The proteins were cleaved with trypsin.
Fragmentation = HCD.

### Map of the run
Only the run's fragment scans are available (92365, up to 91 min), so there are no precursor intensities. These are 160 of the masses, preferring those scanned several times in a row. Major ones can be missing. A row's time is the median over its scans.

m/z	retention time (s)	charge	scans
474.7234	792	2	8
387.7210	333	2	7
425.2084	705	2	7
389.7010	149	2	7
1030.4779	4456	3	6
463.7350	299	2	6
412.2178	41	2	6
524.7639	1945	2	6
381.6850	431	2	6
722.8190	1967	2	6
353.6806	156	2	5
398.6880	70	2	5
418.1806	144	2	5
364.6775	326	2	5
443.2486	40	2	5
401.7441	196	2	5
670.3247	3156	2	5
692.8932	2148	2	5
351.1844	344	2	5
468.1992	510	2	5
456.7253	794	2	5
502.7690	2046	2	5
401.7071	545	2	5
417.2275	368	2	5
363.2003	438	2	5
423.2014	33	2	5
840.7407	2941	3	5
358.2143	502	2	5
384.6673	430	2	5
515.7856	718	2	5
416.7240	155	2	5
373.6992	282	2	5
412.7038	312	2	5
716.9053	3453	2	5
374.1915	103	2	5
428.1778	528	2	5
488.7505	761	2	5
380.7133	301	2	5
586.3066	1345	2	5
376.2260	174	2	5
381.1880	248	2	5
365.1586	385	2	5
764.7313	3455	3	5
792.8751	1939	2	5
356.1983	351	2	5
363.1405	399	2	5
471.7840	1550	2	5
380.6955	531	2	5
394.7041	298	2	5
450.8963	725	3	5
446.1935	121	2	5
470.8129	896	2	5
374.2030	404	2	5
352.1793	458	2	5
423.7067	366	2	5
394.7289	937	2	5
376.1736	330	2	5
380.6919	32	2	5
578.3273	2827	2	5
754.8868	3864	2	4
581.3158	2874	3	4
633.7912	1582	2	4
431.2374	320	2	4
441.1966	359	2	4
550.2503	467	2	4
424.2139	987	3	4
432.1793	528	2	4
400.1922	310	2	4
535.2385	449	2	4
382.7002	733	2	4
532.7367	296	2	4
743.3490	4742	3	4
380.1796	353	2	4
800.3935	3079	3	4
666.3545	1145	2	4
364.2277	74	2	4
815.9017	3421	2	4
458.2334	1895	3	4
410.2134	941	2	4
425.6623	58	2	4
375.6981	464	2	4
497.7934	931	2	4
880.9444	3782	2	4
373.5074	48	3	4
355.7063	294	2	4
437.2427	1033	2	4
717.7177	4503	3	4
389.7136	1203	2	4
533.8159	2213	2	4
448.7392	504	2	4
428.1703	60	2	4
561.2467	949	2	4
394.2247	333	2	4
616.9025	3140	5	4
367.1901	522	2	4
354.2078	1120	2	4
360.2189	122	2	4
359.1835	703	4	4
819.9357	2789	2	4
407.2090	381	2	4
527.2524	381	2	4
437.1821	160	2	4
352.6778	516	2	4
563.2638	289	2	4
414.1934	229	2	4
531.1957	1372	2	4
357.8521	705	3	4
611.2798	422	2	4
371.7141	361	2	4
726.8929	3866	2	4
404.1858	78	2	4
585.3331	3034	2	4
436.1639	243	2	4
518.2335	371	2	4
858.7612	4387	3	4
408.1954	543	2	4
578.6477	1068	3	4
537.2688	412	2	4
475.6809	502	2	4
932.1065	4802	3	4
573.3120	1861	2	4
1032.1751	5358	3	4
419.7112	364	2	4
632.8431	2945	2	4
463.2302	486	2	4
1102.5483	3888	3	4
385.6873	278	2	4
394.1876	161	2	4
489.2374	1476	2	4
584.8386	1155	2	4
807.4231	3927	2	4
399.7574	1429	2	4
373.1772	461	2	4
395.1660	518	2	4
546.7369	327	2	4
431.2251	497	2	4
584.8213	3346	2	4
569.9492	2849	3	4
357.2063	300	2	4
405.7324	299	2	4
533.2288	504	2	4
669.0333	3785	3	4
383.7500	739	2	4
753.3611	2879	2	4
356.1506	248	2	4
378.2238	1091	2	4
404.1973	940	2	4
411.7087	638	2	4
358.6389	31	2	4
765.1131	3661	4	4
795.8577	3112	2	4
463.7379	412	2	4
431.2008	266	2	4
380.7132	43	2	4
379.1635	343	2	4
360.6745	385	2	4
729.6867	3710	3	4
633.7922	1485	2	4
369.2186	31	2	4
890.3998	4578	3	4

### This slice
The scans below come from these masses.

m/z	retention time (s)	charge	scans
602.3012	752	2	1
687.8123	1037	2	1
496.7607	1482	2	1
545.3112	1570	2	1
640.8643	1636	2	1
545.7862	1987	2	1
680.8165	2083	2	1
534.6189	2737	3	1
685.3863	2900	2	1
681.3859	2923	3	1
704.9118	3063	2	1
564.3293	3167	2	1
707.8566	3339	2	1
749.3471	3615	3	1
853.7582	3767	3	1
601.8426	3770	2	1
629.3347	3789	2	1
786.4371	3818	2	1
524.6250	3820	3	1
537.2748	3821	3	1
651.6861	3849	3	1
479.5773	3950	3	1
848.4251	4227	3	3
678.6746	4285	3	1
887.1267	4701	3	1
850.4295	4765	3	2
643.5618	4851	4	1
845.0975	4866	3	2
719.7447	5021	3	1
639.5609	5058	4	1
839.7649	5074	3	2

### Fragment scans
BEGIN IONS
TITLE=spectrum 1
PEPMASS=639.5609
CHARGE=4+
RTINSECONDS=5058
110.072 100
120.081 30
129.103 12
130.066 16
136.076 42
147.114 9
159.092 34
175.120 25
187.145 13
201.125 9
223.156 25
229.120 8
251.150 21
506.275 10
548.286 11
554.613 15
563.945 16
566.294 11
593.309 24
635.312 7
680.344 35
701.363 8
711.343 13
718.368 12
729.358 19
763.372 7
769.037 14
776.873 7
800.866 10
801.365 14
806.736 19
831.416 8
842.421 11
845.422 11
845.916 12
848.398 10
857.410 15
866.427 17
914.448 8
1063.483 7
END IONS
Peptide candidates: {"HLDLSYLLSNVGLPEWSSSMIR with a calcium ion in place of two protons (+37.947 Da); the site is not settled": "less likely", "HLDLSYILSNVGLPEWSSSMIR + a calcium ion in place of two protons (+37.947 Da) (site open)": "less likely"}
The I/L forms fit the peaks equally well.
Explained peaks, taking the likeliest candidate: y1+ (175.120), y4+ (506.275), y5+ (593.309), y6+ (680.344), y7+ (866.427), y14++ (800.866), y15++ (857.410), b2+ (251.150), b5+ (566.294), b6+ (729.358), b15++ (845.422), y7-H2O+ (848.398), b5-H2O+ (548.286), b6-H2O+ (711.343), a2+ (223.156), a6+ (701.363), prec-NH3++++ (635.312), int(LS) (201.125), int(LD) (229.120), Imm-H (110.072), Imm-Y (136.076), Imm-W (159.092), y14++ 13C (801.365), b15++ 13C (845.916)

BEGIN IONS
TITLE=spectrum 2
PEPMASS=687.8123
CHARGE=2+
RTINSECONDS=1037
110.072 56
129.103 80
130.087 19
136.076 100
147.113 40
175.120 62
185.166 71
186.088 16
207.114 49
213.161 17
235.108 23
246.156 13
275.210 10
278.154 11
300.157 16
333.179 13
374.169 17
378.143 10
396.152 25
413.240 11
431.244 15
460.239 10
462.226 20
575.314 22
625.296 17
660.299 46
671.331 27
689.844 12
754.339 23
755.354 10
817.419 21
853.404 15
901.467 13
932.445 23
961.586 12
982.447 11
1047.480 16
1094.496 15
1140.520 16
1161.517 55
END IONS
Peptide candidates: {"YAGTEVEYNNSK": "almost certain"}
Explained peaks: y1+ (147.113), y5+ (625.296), y6+ (754.339), y7+ (853.404), y8+ (982.447), y10+ (1140.520), b2+ (235.108), y1-H2O+ (129.103), y1-NH3+ (130.087), a2+ (207.114), Imm-Y (136.076)

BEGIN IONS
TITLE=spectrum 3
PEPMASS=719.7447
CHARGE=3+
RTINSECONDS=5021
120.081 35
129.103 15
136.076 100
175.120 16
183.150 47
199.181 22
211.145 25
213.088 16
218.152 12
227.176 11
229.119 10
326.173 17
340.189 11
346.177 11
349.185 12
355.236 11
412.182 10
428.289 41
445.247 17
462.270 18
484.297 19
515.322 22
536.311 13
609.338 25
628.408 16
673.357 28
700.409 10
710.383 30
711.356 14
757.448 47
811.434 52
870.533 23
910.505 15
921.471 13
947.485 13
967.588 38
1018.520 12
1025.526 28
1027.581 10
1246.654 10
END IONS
Peptide candidates: {"LLQPTFVLDYPIEISPLAK": "almost certain"}
Explained peaks: y2+ (218.152), y4+ (428.289), y5+ (515.322), y6+ (628.408), y7+ (757.448), y8+ (870.533), y9+ (967.588), y9++ (484.297), b2+ (227.176), b3+ (355.236), b6+ (700.409), b9+ (1027.581), y1-H2O+ (129.103), b5-NH3+ (536.311), a2+ (199.181), int(PI-CO) (183.150), int(PI) (211.145), int(LD) (229.119), int(PIE) (340.189), int(PTF) (346.177), int(PTFV) (445.247), int(PTFVLD) (673.357), Imm-F (120.081), Imm-Y (136.076)

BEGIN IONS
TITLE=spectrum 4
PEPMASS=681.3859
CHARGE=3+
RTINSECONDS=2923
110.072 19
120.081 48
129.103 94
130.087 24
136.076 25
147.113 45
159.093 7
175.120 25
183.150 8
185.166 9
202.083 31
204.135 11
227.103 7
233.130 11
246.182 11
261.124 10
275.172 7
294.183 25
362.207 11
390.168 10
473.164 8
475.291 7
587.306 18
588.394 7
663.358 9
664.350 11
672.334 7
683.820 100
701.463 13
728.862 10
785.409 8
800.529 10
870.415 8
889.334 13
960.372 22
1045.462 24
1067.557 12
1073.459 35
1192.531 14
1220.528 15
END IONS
Peptide candidates: {"KIEADDIVDDKVILLSAGK": "highly likely"}
Explained peaks: y1+ (147.113), y2+ (204.135), y3+ (275.172), y4+ (362.207), y5+ (475.291), y7+ (701.463), y8+ (800.529), b6+ (672.334), b7+ (785.409), y1-H2O+ (129.103), y1-NH3+ (130.087)

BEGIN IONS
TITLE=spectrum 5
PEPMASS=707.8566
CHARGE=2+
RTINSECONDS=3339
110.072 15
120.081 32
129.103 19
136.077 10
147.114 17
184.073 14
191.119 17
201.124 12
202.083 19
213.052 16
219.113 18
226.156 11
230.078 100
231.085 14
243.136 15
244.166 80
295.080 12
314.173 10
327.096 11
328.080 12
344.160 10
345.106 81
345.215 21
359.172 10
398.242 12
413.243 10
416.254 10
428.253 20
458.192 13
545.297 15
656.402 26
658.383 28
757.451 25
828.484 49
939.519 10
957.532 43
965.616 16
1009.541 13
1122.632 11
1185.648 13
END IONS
Peptide candidates: {"NDDLEAVLEATPK": "almost certain"}
Explained peaks: y1+ (147.114), y2+ (244.166), y3+ (345.215), y4+ (416.254), y5+ (545.297), y6+ (658.383), y7+ (757.451), y8+ (828.484), y9+ (957.532), y11+ (1185.648), b2+ (230.078), b3+ (345.106), b4+ (458.192), y1-H2O+ (129.103), y2-H2O+ (226.156), y4-H2O+ (398.242), y9-H2O+ (939.519), b2-NH3+ (213.052), b3-H2O+ (327.096), b3-NH3+ (328.080), a2+ (202.083), int(LE) (243.136), int(LEA) (314.173), int(LEAV) (413.243)

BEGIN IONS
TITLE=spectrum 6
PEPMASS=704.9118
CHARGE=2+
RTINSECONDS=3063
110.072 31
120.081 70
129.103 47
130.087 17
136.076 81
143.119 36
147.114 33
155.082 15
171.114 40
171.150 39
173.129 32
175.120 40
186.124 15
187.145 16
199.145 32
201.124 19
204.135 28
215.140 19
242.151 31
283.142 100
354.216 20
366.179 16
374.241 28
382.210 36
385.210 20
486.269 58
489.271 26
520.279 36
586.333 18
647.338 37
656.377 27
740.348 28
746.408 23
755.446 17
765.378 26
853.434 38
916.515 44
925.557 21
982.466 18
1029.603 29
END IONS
Peptide candidates: {"VVADVGLVGLPNAGK": "almost certain"}
Explained peaks: y1+ (147.114), y2+ (204.135), y5+ (486.269), y7+ (656.377), y8+ (755.446), y10+ (925.557), b2+ (199.145), b4+ (385.210), y1-H2O+ (129.103), y1-NH3+ (130.087), y2-H2O+ (186.124), a2+ (171.150), int(PNA) (283.142), int(GLPN) (382.210)

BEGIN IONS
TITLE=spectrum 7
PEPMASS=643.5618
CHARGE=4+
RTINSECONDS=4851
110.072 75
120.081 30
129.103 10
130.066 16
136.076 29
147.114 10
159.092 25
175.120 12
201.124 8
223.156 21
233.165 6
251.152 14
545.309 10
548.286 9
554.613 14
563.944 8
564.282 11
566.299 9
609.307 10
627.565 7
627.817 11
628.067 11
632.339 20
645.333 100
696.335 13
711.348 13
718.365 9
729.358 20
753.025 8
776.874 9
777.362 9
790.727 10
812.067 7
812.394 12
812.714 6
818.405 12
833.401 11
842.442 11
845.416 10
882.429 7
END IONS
Peptide candidates: {"HLDLSYLLSNVGLPEWSSSM(ox)IR + a calcium ion in place of two protons (+37.947 Da) (site open)": "less likely", "HLDLSYILSNVGLPEWSSSM(ox)IR with a calcium ion in place of two protons (+37.947 Da); the site is not settled": "less likely"}
The I/L forms fit the peaks equally well.
Explained peaks, taking the likeliest candidate: y1+ (175.120), y5+ (609.307), y6+ (696.335), y7+ (882.429), b2+ (251.152), b5+ (566.299), b6+ (729.358), b7+ (842.442), b15++ (845.416), y5-CH4SO+ (545.309), y6-CH4SO+ (632.339), b5-H2O+ (548.286), b6-H2O+ (711.348), a2+ (223.156), prec-CH4SO++++ (627.565), int(LS) (201.124), Imm-H (110.072), Imm-Y (136.076), Imm-W (159.092), prec-CH4SO++++ 13C (627.817), prec-CH4SO++++ 13C2 (628.067)

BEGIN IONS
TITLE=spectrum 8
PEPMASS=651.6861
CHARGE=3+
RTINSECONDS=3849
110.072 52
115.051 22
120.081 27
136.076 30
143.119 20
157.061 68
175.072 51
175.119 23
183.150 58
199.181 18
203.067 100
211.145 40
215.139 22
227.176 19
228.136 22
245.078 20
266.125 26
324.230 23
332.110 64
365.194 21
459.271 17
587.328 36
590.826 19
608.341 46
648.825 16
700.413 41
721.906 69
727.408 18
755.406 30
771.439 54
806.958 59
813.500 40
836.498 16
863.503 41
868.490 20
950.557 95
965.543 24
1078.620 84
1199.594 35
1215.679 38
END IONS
Peptide candidates: none found

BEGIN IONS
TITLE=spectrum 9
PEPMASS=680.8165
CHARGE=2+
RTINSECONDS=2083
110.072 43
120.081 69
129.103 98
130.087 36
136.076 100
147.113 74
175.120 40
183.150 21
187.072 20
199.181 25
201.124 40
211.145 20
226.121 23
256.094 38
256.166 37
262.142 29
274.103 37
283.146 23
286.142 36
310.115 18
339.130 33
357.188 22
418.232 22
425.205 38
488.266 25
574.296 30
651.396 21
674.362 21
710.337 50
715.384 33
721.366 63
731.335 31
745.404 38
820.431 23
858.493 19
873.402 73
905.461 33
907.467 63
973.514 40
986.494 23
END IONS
Peptide candidates: {"EGSTLYGEEFTK": "almost certain"}
Explained peaks: y1+ (147.113), y6+ (710.337), y7+ (873.402), y8+ (986.494), b2+ (187.072), b3+ (274.103), y1-H2O+ (129.103), y1-NH3+ (130.087), b3-H2O+ (256.094), Imm-F (120.081), Imm-Y (136.076)

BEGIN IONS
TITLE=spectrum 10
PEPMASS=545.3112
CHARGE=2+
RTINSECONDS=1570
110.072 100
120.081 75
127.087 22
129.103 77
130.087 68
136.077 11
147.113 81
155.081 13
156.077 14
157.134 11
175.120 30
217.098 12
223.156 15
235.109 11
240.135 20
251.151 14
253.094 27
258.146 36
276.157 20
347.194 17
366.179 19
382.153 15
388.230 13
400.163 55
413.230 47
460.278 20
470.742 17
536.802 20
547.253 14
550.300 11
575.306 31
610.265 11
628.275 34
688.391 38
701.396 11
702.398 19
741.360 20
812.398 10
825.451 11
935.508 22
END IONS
Peptide candidates: {"RRM(ox)LGLAEK": "about even", "RIIGFDNVR": "less likely"}
Different peptides fit this precursor.
Explained peaks, taking the likeliest candidate: y1+ (147.113), y2+ (276.157), y3+ (347.194), y4+ (460.278), y1-H2O+ (129.103), y1-NH3+ (130.087), y2-H2O+ (258.146), prec-NH3++ (536.802)

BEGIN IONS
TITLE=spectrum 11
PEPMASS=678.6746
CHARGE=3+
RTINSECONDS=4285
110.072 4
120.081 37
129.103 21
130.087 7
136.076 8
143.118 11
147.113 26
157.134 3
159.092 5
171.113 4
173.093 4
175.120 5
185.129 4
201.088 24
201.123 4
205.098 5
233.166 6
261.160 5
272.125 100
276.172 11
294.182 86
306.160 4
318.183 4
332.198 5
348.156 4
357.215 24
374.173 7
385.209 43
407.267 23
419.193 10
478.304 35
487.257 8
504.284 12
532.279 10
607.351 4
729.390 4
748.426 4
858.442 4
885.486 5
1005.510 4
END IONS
Peptide candidates: {"GISVEAPFEVFEESPQLR": "highly likely"}
Explained peaks: y1+ (175.120), y6+ (729.390), y7+ (858.442), y8+ (1005.510), b2+ (171.113), b4+ (357.215), a2+ (143.118), Imm-F (120.081)

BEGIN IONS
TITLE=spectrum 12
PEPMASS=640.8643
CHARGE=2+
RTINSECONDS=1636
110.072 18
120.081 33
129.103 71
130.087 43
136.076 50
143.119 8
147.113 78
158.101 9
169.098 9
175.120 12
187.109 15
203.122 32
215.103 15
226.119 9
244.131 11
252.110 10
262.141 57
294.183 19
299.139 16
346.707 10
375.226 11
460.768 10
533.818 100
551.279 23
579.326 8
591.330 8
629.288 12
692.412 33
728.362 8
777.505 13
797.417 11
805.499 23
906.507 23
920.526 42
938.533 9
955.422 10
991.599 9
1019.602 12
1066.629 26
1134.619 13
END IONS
Peptide candidates: {"VDPERPVLIDK": "almost certain"}
Explained peaks: y1+ (147.113), y2+ (262.141), y3+ (375.226), y9+ (1066.629), y9++ (533.818), y10++ (591.330), b2+ (215.103), b8+ (906.507), b9+ (1019.602), b10+ (1134.619), y1-H2O+ (129.103), y1-NH3+ (130.087), y2-H2O+ (244.131), a2+ (187.109), a9+ (991.599), int(PERPV) (579.326), int(PERPVL) (692.412)

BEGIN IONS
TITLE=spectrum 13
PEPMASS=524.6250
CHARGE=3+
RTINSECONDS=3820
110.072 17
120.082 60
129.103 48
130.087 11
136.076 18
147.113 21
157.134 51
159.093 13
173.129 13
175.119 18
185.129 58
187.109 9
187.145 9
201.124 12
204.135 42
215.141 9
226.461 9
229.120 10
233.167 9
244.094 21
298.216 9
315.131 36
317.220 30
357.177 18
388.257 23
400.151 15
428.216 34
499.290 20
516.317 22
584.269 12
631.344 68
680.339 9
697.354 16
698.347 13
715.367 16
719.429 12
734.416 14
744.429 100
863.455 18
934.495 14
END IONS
Peptide candidates: {"IALTDNSIIDQALGK": "almost certain"}
Explained peaks: y1+ (147.113), y2+ (204.135), y3+ (317.220), y4+ (388.257), y5+ (516.317), y6+ (631.344), y7+ (744.429), b2+ (185.129), b3+ (298.216), b7+ (715.367), y1-H2O+ (129.103), y1-NH3+ (130.087), y2-NH3+ (187.109), y5-NH3+ (499.290), b7-H2O+ (697.354), a2+ (157.134), int(SI-CO) (173.129), int(LT-CO) (187.145), int(SI) (201.124), int(LT) (215.141), int(ID) (229.120), int(DQ) (244.094), int(DQA) (315.131), int(IDQ) (357.177), int(IDQA) (428.216)

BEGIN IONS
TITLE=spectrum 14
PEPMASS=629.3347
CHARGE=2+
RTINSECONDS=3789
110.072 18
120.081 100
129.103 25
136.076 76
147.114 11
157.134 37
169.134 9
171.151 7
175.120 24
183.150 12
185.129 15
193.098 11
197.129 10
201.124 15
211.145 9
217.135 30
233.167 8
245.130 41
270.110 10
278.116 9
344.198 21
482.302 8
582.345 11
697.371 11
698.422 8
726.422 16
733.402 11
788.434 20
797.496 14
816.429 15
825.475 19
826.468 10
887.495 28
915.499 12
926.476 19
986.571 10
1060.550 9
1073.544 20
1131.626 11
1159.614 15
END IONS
Peptide candidates: {"AIFTQDFIFR": "almost certain"}
Explained peaks: y1+ (175.120), y4+ (582.345), y5+ (697.371), y7+ (926.476), y8+ (1073.544), b2+ (185.129), a2+ (157.134), Imm-F (120.081)

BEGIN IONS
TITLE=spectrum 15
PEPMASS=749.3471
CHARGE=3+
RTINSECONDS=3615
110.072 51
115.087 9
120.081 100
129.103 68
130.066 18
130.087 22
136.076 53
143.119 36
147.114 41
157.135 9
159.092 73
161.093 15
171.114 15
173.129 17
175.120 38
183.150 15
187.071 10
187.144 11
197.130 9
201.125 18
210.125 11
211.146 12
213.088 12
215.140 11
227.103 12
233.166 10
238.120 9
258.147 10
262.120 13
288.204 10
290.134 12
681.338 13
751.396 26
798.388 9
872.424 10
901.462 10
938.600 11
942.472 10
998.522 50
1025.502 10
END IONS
Peptide candidates: {"ADMWFFSPEHPPLTEDAQK": "highly likely"}
Explained peaks: y1+ (147.114), y8+ (901.462), y9+ (998.522), y12++ (681.338), y14++ (798.388), b2+ (187.071), y1-H2O+ (129.103), y1-NH3+ (130.087), y2-NH3+ (258.147), int(PL-CO) (183.150), int(LT-CO) (187.144), int(LT-H2O) (197.130), int(PL) (211.146), int(LT) (215.140), int(PE) (227.103), Imm-H (110.072), Imm-F (120.081), Imm-W (159.092)

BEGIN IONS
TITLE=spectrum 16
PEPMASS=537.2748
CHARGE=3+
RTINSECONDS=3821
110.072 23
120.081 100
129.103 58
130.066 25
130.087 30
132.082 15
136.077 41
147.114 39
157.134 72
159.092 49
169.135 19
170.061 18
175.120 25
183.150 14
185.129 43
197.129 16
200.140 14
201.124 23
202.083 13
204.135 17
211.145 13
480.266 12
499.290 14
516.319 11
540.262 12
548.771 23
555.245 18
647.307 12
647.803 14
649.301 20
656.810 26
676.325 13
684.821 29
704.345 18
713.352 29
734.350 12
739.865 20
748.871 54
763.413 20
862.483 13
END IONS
Relative to scan 13, the neutral mass is about 37.95 Da heavier. Recurring here: scan 13's b2+, y1+, y2+ and y5+.
Peptide candidates: {"IALTDNSIIDQALGK and a calcium ion in place of two protons (+37.947 Da), position not fixed by the fragments": "highly likely"}
Explained peaks: y1+ (147.114), y2+ (204.135), y5+ (516.319), y10++ (548.771), y12++ (656.810), y13++ (713.352), y14++ (748.871), b2+ (185.129), y1-H2O+ (129.103), y1-NH3+ (130.087), y5-NH3+ (499.290), y10-NH3++ (540.262), y12-H2O++ (647.803), y13-H2O++ (704.345), y14-H2O++ (739.865), a2+ (157.134), int(SI) (201.124), int(NS) (202.083)

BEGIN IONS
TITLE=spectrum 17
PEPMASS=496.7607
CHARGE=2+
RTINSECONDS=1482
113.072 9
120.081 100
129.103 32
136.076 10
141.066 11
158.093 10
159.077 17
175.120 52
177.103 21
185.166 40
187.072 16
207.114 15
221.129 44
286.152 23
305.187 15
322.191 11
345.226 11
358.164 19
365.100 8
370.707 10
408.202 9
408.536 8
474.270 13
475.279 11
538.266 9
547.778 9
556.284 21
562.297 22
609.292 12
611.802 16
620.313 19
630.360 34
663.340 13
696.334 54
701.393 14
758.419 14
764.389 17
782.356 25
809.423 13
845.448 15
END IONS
Peptide candidates: {"FSQGVEIGR": "almost certain"}
Explained peaks: y1+ (175.120), y3+ (345.226), y4+ (474.270), y6+ (630.360), y7+ (758.419), y8+ (845.448), y1-NH3+ (158.093), y7-H2O++ (370.707), a2+ (207.114), Imm-F (120.081)

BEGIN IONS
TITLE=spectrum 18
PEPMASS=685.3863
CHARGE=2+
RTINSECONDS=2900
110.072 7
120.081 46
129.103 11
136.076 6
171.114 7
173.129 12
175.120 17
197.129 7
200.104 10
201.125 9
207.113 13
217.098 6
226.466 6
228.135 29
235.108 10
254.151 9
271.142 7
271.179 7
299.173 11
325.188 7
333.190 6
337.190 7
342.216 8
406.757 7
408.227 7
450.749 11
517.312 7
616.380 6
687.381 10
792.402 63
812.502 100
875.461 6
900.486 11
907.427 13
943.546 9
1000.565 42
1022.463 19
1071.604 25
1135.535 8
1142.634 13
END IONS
Peptide candidates: {"AGVAAGMPVVGLATR": "almost certain"}
Explained peaks: y1+ (175.120), y5+ (517.312), y6+ (616.380), y8+ (812.502), y8++ (406.757), y9+ (943.546), y10+ (1000.565), y11+ (1071.604), y12+ (1142.634), b3+ (228.135), b4+ (299.173), a4+ (271.179), int(VA) (171.114), int(PV) (197.129), int(AAG) (200.104)

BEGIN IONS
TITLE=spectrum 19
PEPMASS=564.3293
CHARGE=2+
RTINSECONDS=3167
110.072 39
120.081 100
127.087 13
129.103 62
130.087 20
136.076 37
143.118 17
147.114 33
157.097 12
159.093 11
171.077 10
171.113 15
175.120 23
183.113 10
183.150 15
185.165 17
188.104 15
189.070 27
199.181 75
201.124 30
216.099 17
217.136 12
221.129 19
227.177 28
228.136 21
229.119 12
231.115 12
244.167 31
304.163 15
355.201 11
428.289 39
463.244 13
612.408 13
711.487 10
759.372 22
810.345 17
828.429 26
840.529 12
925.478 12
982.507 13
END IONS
Peptide candidates: {"MGVEVALPLAK": "almost certain"}
Explained peaks: y1+ (147.114), y4+ (428.289), y6+ (612.408), y7+ (711.487), y8+ (840.529), b2+ (189.070), y1-H2O+ (129.103), y1-NH3+ (130.087), y2-NH3+ (201.124)

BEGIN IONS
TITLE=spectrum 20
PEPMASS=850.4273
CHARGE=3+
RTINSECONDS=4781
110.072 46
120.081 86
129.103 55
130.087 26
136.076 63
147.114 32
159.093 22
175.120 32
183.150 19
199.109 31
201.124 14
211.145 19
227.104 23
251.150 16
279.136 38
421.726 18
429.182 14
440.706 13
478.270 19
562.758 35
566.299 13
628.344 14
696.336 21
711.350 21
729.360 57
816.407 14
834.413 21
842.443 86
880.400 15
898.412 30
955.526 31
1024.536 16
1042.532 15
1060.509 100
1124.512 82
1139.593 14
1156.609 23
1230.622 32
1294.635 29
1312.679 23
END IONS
Peptide candidates: {"HLDLSYLLSNVGLPEW(ox)SSSM(ox)IR": "about even", "HLDLSYILSNVGLPEW(ox)SSSM(ox)IR": "about even"}
The I/L forms fit the peaks equally well.
Explained peaks, taking the likeliest candidate: y1+ (175.120), y6+ (696.336), y7+ (898.412), y9+ (1124.512), y9++ (562.758), y11+ (1294.635), b2+ (251.150), b5+ (566.299), b6+ (729.360), b7+ (842.443), b7++ (421.726), b8+ (955.526), b8++ (478.270), b10+ (1156.609), b11++ (628.344), b12+ (1312.679), y7-CH4SO+ (834.413), y7-H2O+ (880.400), y7-H2O++ (440.706), y9-CH4SO+ (1060.509), y11-CH4SO+ (1230.622), b6-H2O+ (711.350), b9-H2O+ (1024.536), b10-NH3+ (1139.593), int(LP-CO) (183.150), int(PE-CO) (199.109), int(LS) (201.124), int(LP) (211.145), int(PE) (227.104), int(PEW(ox)) (429.182), Imm-H (110.072), Imm-Y (136.076), Imm-W (159.093)

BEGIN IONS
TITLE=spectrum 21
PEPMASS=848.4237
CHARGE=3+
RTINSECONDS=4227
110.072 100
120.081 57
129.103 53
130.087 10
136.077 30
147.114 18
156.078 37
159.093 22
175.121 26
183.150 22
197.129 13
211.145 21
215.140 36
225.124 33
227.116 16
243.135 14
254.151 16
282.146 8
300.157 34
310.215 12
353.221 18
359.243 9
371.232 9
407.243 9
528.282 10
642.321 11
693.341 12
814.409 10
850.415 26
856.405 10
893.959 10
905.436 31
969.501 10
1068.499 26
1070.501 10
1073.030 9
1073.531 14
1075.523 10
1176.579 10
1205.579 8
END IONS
Peptide candidates: {"ELGVPIVMHDYLTGGFTANTSLAH": "highly likely"}
Explained peaks: y1+ (156.078), y2+ (227.116), y5+ (528.282), y6+ (642.321), y8+ (814.409), y11+ (1075.523), y12+ (1176.579), y20++ (1073.030), b2+ (243.135), b3+ (300.157), b2-H2O+ (225.124), b3-H2O+ (282.146), a2+ (215.140), int(PI-CO) (183.150), int(VP) (197.129), int(PI) (211.145), int(GVP) (254.151), int(VPI) (310.215), int(PIVMHD) (693.341), Imm-H (110.072), Imm-F (120.081), Imm-Y (136.077), y20++ 13C (1073.531)

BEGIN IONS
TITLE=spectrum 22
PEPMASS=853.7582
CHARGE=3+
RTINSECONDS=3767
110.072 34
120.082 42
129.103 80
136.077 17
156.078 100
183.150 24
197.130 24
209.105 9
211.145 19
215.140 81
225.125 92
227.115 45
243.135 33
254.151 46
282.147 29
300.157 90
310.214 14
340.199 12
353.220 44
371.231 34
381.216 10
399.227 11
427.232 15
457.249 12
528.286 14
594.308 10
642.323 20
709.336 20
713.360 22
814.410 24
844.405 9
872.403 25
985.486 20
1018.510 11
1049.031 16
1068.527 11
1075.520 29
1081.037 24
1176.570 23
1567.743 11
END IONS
Against scan 21, the neutral mass is about 16.00 Da heavier. Shared peaks include that scan's b3+, y1+, y2+, y5+, y6+, y8+, y11+ and y12+. Moved by the same mass, divided by the ion's charge: scan 21's y20++ to 1081.037.
Peptide candidates: {"ELGVPIVM(ox)HDYLTGGFTANTSLAH": "highly likely", "ELGVP(ox)IVMHDYLTGGFTANTSLAH": "less likely", "ELGVPIVMH(ox)DYLTGGFTANTSLAH": "less likely"}
Too few site-determining ions to place the modification firmly.
Explained peaks, taking the likeliest candidate: y1+ (156.078), y2+ (227.115), y3+ (340.199), y4+ (427.232), y5+ (528.286), y6+ (642.323), y7+ (713.360), y8+ (814.410), y10+ (1018.510), y11+ (1075.520), y12+ (1176.570), y15+ (1567.743), y20++ (1081.037), b2+ (243.135), b3+ (300.157), b4+ (399.227), y2-H2O+ (209.105), y20-CH4SO++ (1049.031), b2-H2O+ (225.125), b3-H2O+ (282.147), b4-H2O+ (381.216), a2+ (215.140), a4+ (371.231), int(PI-CO) (183.150), int(VP) (197.130), int(PI) (211.145), int(GVP) (254.151), int(VPI) (310.214), int(PIVM(ox)) (457.249), int(PIVM(ox)H) (594.308), int(PIVM(ox)HD) (709.336), Imm-H (110.072), Imm-F (120.082), Imm-Y (136.077)

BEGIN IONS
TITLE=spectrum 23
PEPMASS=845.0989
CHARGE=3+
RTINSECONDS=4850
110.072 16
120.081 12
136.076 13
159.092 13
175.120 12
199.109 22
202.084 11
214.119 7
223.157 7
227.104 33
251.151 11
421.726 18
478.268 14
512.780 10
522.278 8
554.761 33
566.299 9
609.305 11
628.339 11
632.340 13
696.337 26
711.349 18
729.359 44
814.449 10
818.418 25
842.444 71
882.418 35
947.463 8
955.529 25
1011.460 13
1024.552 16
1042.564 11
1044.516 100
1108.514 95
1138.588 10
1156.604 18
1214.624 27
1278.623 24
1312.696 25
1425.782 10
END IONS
Peptide candidates: {"HLDLSYLLSNVGLPEWSSSM(ox)IR": "about even", "HLDLSYILSNVGLPEWSSSM(ox)IR": "about even"}
The I/L forms fit the peaks equally well.
Explained peaks, taking the likeliest candidate: y1+ (175.120), y4+ (522.278), y5+ (609.305), y6+ (696.337), y7+ (882.418), y8+ (1011.460), y9+ (1108.514), y9++ (554.761), y11+ (1278.623), b2+ (251.151), b5+ (566.299), b6+ (729.359), b7+ (842.444), b7++ (421.726), b8+ (955.529), b8++ (478.268), b9+ (1042.564), b10+ (1156.604), b11++ (628.339), b12+ (1312.696), b13+ (1425.782), y6-CH4SO+ (632.340), y7-CH4SO+ (818.418), y8-CH4SO+ (947.463), y9-CH4SO+ (1044.516), y11-CH4SO+ (1214.624), b6-H2O+ (711.349), b9-H2O+ (1024.552), b9-H2O++ (512.780), b10-H2O+ (1138.588), a2+ (223.157), a7+ (814.449), int(PE-CO) (199.109), int(SN) (202.084), int(NV) (214.119), int(PE) (227.104), Imm-H (110.072), Imm-Y (136.076), Imm-W (159.092)

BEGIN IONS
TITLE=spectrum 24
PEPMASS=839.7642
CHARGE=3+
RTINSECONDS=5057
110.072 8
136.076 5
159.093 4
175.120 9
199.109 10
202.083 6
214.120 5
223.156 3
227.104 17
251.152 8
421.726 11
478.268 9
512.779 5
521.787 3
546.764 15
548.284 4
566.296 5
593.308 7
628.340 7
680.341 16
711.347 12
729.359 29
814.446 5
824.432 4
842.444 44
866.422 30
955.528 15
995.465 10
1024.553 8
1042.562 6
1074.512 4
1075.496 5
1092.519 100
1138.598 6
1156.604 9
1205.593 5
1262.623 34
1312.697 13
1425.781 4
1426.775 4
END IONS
Peptide candidates: {"HLDLSYLLSNVGLPEWSSSMIR": "about even", "HLDLSYILSNVGLPEWSSSMIR": "about even"}
The I/L forms fit the peaks equally well.
Explained peaks, taking the likeliest candidate: y1+ (175.120), y5+ (593.308), y6+ (680.341), y7+ (866.422), y8+ (995.465), y9+ (1092.519), y9++ (546.764), y10+ (1205.593), y11+ (1262.623), b2+ (251.152), b5+ (566.296), b6+ (729.359), b7+ (842.444), b7++ (421.726), b8+ (955.528), b8++ (478.268), b9+ (1042.562), b9++ (521.787), b10+ (1156.604), b11++ (628.340), b12+ (1312.697), b13+ (1425.781), y9-H2O+ (1074.512), y9-NH3+ (1075.496), b5-H2O+ (548.284), b6-H2O+ (711.347), b7-H2O+ (824.432), b9-H2O+ (1024.553), b9-H2O++ (512.779), b10-H2O+ (1138.598), a2+ (223.156), a7+ (814.446), int(PE-CO) (199.109), int(SN) (202.083), int(NV) (214.120), int(PE) (227.104), Imm-H (110.072), Imm-Y (136.076), Imm-W (159.093), b13+ 13C (1426.775)

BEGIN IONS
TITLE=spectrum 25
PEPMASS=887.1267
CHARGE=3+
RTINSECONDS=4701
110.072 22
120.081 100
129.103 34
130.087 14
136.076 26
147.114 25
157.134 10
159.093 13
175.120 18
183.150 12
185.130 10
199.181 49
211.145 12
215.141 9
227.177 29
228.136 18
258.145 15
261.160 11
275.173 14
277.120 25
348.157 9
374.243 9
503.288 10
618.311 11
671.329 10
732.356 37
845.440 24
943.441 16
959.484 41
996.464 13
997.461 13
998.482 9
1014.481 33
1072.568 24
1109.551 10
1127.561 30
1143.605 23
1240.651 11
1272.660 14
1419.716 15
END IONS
Peptide candidates: {"IIETAGDNEALLFEALNINDEVQK": "highly likely"}
Explained peaks: y1+ (147.114), y2+ (275.173), y3+ (374.243), y4+ (503.288), y5+ (618.311), y6+ (732.356), y7+ (845.440), y8+ (959.484), y9+ (1072.568), y10+ (1143.605), y11+ (1272.660), y12+ (1419.716), b2+ (227.177), b9+ (943.441), b10+ (1014.481), b11+ (1127.561), b12+ (1240.651), y1-H2O+ (129.103), y1-NH3+ (130.087), y2-NH3+ (258.145), b10-H2O+ (996.464), b10-NH3+ (997.461), b11-H2O+ (1109.551), a2+ (199.181), int(AL-CO) (157.134), int(AL) (185.130), int(LN) (228.136), int(LF) (261.160), int(FE) (277.120), int(FEA) (348.157), Imm-F (120.081)

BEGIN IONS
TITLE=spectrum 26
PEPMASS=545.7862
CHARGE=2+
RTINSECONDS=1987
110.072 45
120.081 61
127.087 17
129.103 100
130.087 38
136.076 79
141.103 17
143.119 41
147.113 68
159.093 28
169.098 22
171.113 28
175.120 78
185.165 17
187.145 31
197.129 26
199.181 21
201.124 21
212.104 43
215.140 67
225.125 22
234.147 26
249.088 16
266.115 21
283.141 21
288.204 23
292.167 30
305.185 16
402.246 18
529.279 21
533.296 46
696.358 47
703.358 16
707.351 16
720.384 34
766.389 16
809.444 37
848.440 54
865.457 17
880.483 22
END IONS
Peptide candidates: {"ELGAGNFGVAR": "highly likely"}
Explained peaks: y1+ (175.120), y4+ (402.246), y7+ (720.384), y9+ (848.440), y7-NH3+ (703.358), b2-H2O+ (225.125), a2+ (215.140), Imm-F (120.081)
Likely interfering peptide: NPALYGELSK, 2+, precursor 546.29. Ions: y1+ (147.113), b2+ (212.104), y2+ (234.147), b3+ (283.141), y5+ (533.296), y6+ (696.358), y7+ (809.444), y8+ (880.483)

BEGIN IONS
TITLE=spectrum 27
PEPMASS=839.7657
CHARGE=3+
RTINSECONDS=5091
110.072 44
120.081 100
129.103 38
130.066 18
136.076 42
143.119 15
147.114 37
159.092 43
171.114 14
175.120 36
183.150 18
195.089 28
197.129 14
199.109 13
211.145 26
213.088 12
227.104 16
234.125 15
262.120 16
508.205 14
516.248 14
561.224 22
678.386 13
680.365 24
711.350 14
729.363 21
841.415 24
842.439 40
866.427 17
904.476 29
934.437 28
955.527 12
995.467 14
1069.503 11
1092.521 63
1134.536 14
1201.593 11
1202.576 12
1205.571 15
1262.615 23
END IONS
Peptide candidates: {"HLDLSYLLSNVGLPEWSSSMIR": "about even", "HLDLSYILSNVGLPEWSSSMIR": "about even"}
The I/L forms fit the peaks equally well.
Explained peaks, taking the likeliest candidate: y1+ (175.120), y7+ (866.427), y8+ (995.467), y9+ (1092.521), y11+ (1262.615), b6+ (729.363), b7+ (842.439), b8+ (955.527), b6-H2O+ (711.350), Imm-H (110.072), Imm-Y (136.076), Imm-W (159.092)

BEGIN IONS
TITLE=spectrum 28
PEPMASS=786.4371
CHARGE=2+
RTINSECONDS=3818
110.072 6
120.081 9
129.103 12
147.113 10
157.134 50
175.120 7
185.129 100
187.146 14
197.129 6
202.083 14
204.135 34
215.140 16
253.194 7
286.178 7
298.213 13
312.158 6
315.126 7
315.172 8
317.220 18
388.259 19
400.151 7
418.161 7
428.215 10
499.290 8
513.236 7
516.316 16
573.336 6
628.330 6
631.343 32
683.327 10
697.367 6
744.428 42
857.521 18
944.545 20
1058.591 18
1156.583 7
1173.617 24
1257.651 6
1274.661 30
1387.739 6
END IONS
Same neutral mass as scan 13, in a different charge state and at about the same time. Shared peaks include scan 13's b3+, y1+, y2+, y3+, y4+, y5+, y6+ and y7+.
Peptide candidates: {"IALTDNSIIDQALGK": "almost certain"}
Explained peaks: y1+ (147.113), y2+ (204.135), y3+ (317.220), y4+ (388.259), y5+ (516.316), y6+ (631.343), y7+ (744.428), y8+ (857.521), y9+ (944.545), y10+ (1058.591), y11+ (1173.617), y12+ (1274.661), y13+ (1387.739), b2+ (185.129), b3+ (298.213), b6+ (628.330), y1-H2O+ (129.103), y5-NH3+ (499.290), y11-NH3+ (1156.583), a2+ (157.134), int(LT-CO) (187.146), int(LT-H2O) (197.129), int(NS) (202.083), int(LT) (215.140), int(ALT) (286.178), int(TDNS) (418.161), int(IDQA) (428.215)

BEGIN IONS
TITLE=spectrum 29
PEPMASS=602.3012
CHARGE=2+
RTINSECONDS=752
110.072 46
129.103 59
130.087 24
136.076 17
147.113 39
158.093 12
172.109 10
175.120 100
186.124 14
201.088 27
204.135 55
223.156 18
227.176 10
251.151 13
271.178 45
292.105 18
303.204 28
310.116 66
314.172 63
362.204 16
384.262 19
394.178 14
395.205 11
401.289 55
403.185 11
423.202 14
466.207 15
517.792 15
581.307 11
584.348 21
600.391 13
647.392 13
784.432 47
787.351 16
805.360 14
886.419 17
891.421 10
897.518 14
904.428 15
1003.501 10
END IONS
Peptide candidates: {"QALDNNSVSQK": "highly likely"}
Explained peaks: y1+ (147.113), y3+ (362.204), y8+ (891.421), y1-H2O+ (129.103), y1-NH3+ (130.087), a2+ (172.109)

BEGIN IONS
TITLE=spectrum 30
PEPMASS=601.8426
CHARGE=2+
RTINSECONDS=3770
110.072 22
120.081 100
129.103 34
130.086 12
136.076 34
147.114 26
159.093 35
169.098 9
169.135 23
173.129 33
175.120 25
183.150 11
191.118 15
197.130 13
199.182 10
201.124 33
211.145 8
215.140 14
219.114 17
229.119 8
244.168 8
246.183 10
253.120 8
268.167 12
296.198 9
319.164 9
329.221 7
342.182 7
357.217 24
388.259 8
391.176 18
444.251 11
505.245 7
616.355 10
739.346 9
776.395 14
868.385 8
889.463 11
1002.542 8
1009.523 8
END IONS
Peptide candidates: {"LSLLSQDWLK": "highly likely"}
Explained peaks: y1+ (147.114), y6+ (776.395), y7+ (889.463), y8+ (1002.542), b2+ (201.124), y1-H2O+ (129.103), y1-NH3+ (130.086), b3-H2O+ (296.198), a2+ (173.129), Imm-W (159.093)
Likely interfering peptide: FALESFWDGK, 2+, precursor 600.29. Ions: b2+ (219.114), y3+ (319.164), y4+ (505.245), y6+ (739.346), y7+ (868.385)

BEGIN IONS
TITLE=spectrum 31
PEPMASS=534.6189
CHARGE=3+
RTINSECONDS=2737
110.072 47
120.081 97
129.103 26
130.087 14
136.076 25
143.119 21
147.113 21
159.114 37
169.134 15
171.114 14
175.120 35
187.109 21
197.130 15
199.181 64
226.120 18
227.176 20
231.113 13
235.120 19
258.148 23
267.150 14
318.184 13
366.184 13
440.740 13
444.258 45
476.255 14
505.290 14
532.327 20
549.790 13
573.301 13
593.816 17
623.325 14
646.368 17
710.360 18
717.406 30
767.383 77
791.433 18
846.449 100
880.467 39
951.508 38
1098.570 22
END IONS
Peptide candidates: {"VSGLFFAIGHEPATR": "almost certain"}
Explained peaks: y1+ (175.120), y4+ (444.258), y5+ (573.301), y6+ (710.360), y7+ (767.383), y8+ (880.467), y8++ (440.740), y9+ (951.508), y9++ (476.255), y10+ (1098.570), y10++ (549.790), y11++ (623.325), b2+ (187.109), b3-H2O+ (226.120), a2+ (159.114), int(GL-CO) (143.119), int(GL) (171.114), int(SGL) (258.148), int(GLF) (318.184), int(FFA) (366.184), Imm-H (110.072), Imm-F (120.081)

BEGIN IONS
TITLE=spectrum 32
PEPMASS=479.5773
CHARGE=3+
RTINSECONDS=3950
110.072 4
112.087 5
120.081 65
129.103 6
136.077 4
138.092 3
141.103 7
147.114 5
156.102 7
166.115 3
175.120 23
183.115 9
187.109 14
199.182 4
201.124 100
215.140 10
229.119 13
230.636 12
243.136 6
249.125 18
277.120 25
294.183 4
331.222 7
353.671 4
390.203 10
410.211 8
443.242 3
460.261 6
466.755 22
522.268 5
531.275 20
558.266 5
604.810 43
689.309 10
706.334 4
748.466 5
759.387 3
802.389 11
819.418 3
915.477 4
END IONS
Peptide candidates: {"DLFEILMDERR": "almost certain"}
Explained peaks: y1+ (175.120), y2+ (331.222), y2++ (166.115), y3+ (460.261), y3++ (230.636), y5+ (706.334), y5++ (353.671), y6+ (819.418), y6++ (410.211), y7++ (466.755), y8++ (531.275), y9++ (604.810), b2+ (229.119), y3-NH3+ (443.242), y4-NH3+ (558.266), y5-NH3+ (689.309), y6-NH3+ (802.389), y7-NH3+ (915.477), y8-H2O++ (522.268), a2+ (201.124), int(EI-CO) (215.140), int(EI) (243.136), int(FE-CO) (249.125), int(FE) (277.120), int(LFE) (390.203), Imm-R-NH3 (112.087), Imm-F (120.081)

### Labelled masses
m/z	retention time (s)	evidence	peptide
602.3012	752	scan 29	QALDNNSVSQK
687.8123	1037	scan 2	YAGTEVEYNNSK
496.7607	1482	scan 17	FSQGVEIGR
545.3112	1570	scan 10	RRM(ox)LGLAEK (only a guess)
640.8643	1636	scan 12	VDPERPVLIDK
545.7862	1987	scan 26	ELGAGNFGVAR
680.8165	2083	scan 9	EGSTLYGEEFTK
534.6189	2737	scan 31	VSGLFFAIGHEPATR
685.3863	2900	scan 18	AGVAAGMPVVGLATR
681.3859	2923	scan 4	KIEADDIVDDKVILLSAGK
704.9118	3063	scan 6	VVADVGLVGLPNAGK
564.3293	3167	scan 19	MGVEVALPLAK
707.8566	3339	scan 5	NDDLEAVLEATPK
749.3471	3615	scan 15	ADMWFFSPEHPPLTEDAQK
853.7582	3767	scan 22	ELGVPIVM(ox)HDYLTGGFTANTSLAH (site uncertain)
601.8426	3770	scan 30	LSLLSQDWLK
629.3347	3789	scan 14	AIFTQDFIFR
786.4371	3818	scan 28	IALTDNSIIDQALGK
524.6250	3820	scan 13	IALTDNSIIDQALGK
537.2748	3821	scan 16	IALTDNSIIDQALGK and a calcium ion in place of two protons (+37.947 Da), position not fixed by the fragments
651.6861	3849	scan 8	not assigned
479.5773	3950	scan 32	DLFEILMDERR
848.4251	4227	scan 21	ELGVPIVMHDYLTGGFTANTSLAH
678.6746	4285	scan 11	GISVEAPFEVFEESPQLR
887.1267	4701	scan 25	IIETAGDNEALLFEALNINDEVQK
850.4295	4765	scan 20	HLDLSYLLSNVGLPEW(ox)SSSM(ox)IR (I or L uncertain)
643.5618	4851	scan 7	HLDLSYLLSNVGLPEWSSSM(ox)IR + a calcium ion in place of two protons (+37.947 Da) (site open) (only a guess)
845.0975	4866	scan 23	HLDLSYLLSNVGLPEWSSSM(ox)IR (I or L uncertain)
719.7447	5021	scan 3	LLQPTFVLDYPIEISPLAK
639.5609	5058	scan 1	HLDLSYLLSNVGLPEWSSSMIR plus a calcium ion in place of two protons (+37.947 Da), site not determined (only a guess)
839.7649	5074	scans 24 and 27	HLDLSYLLSNVGLPEWSSSMIR (I or L uncertain)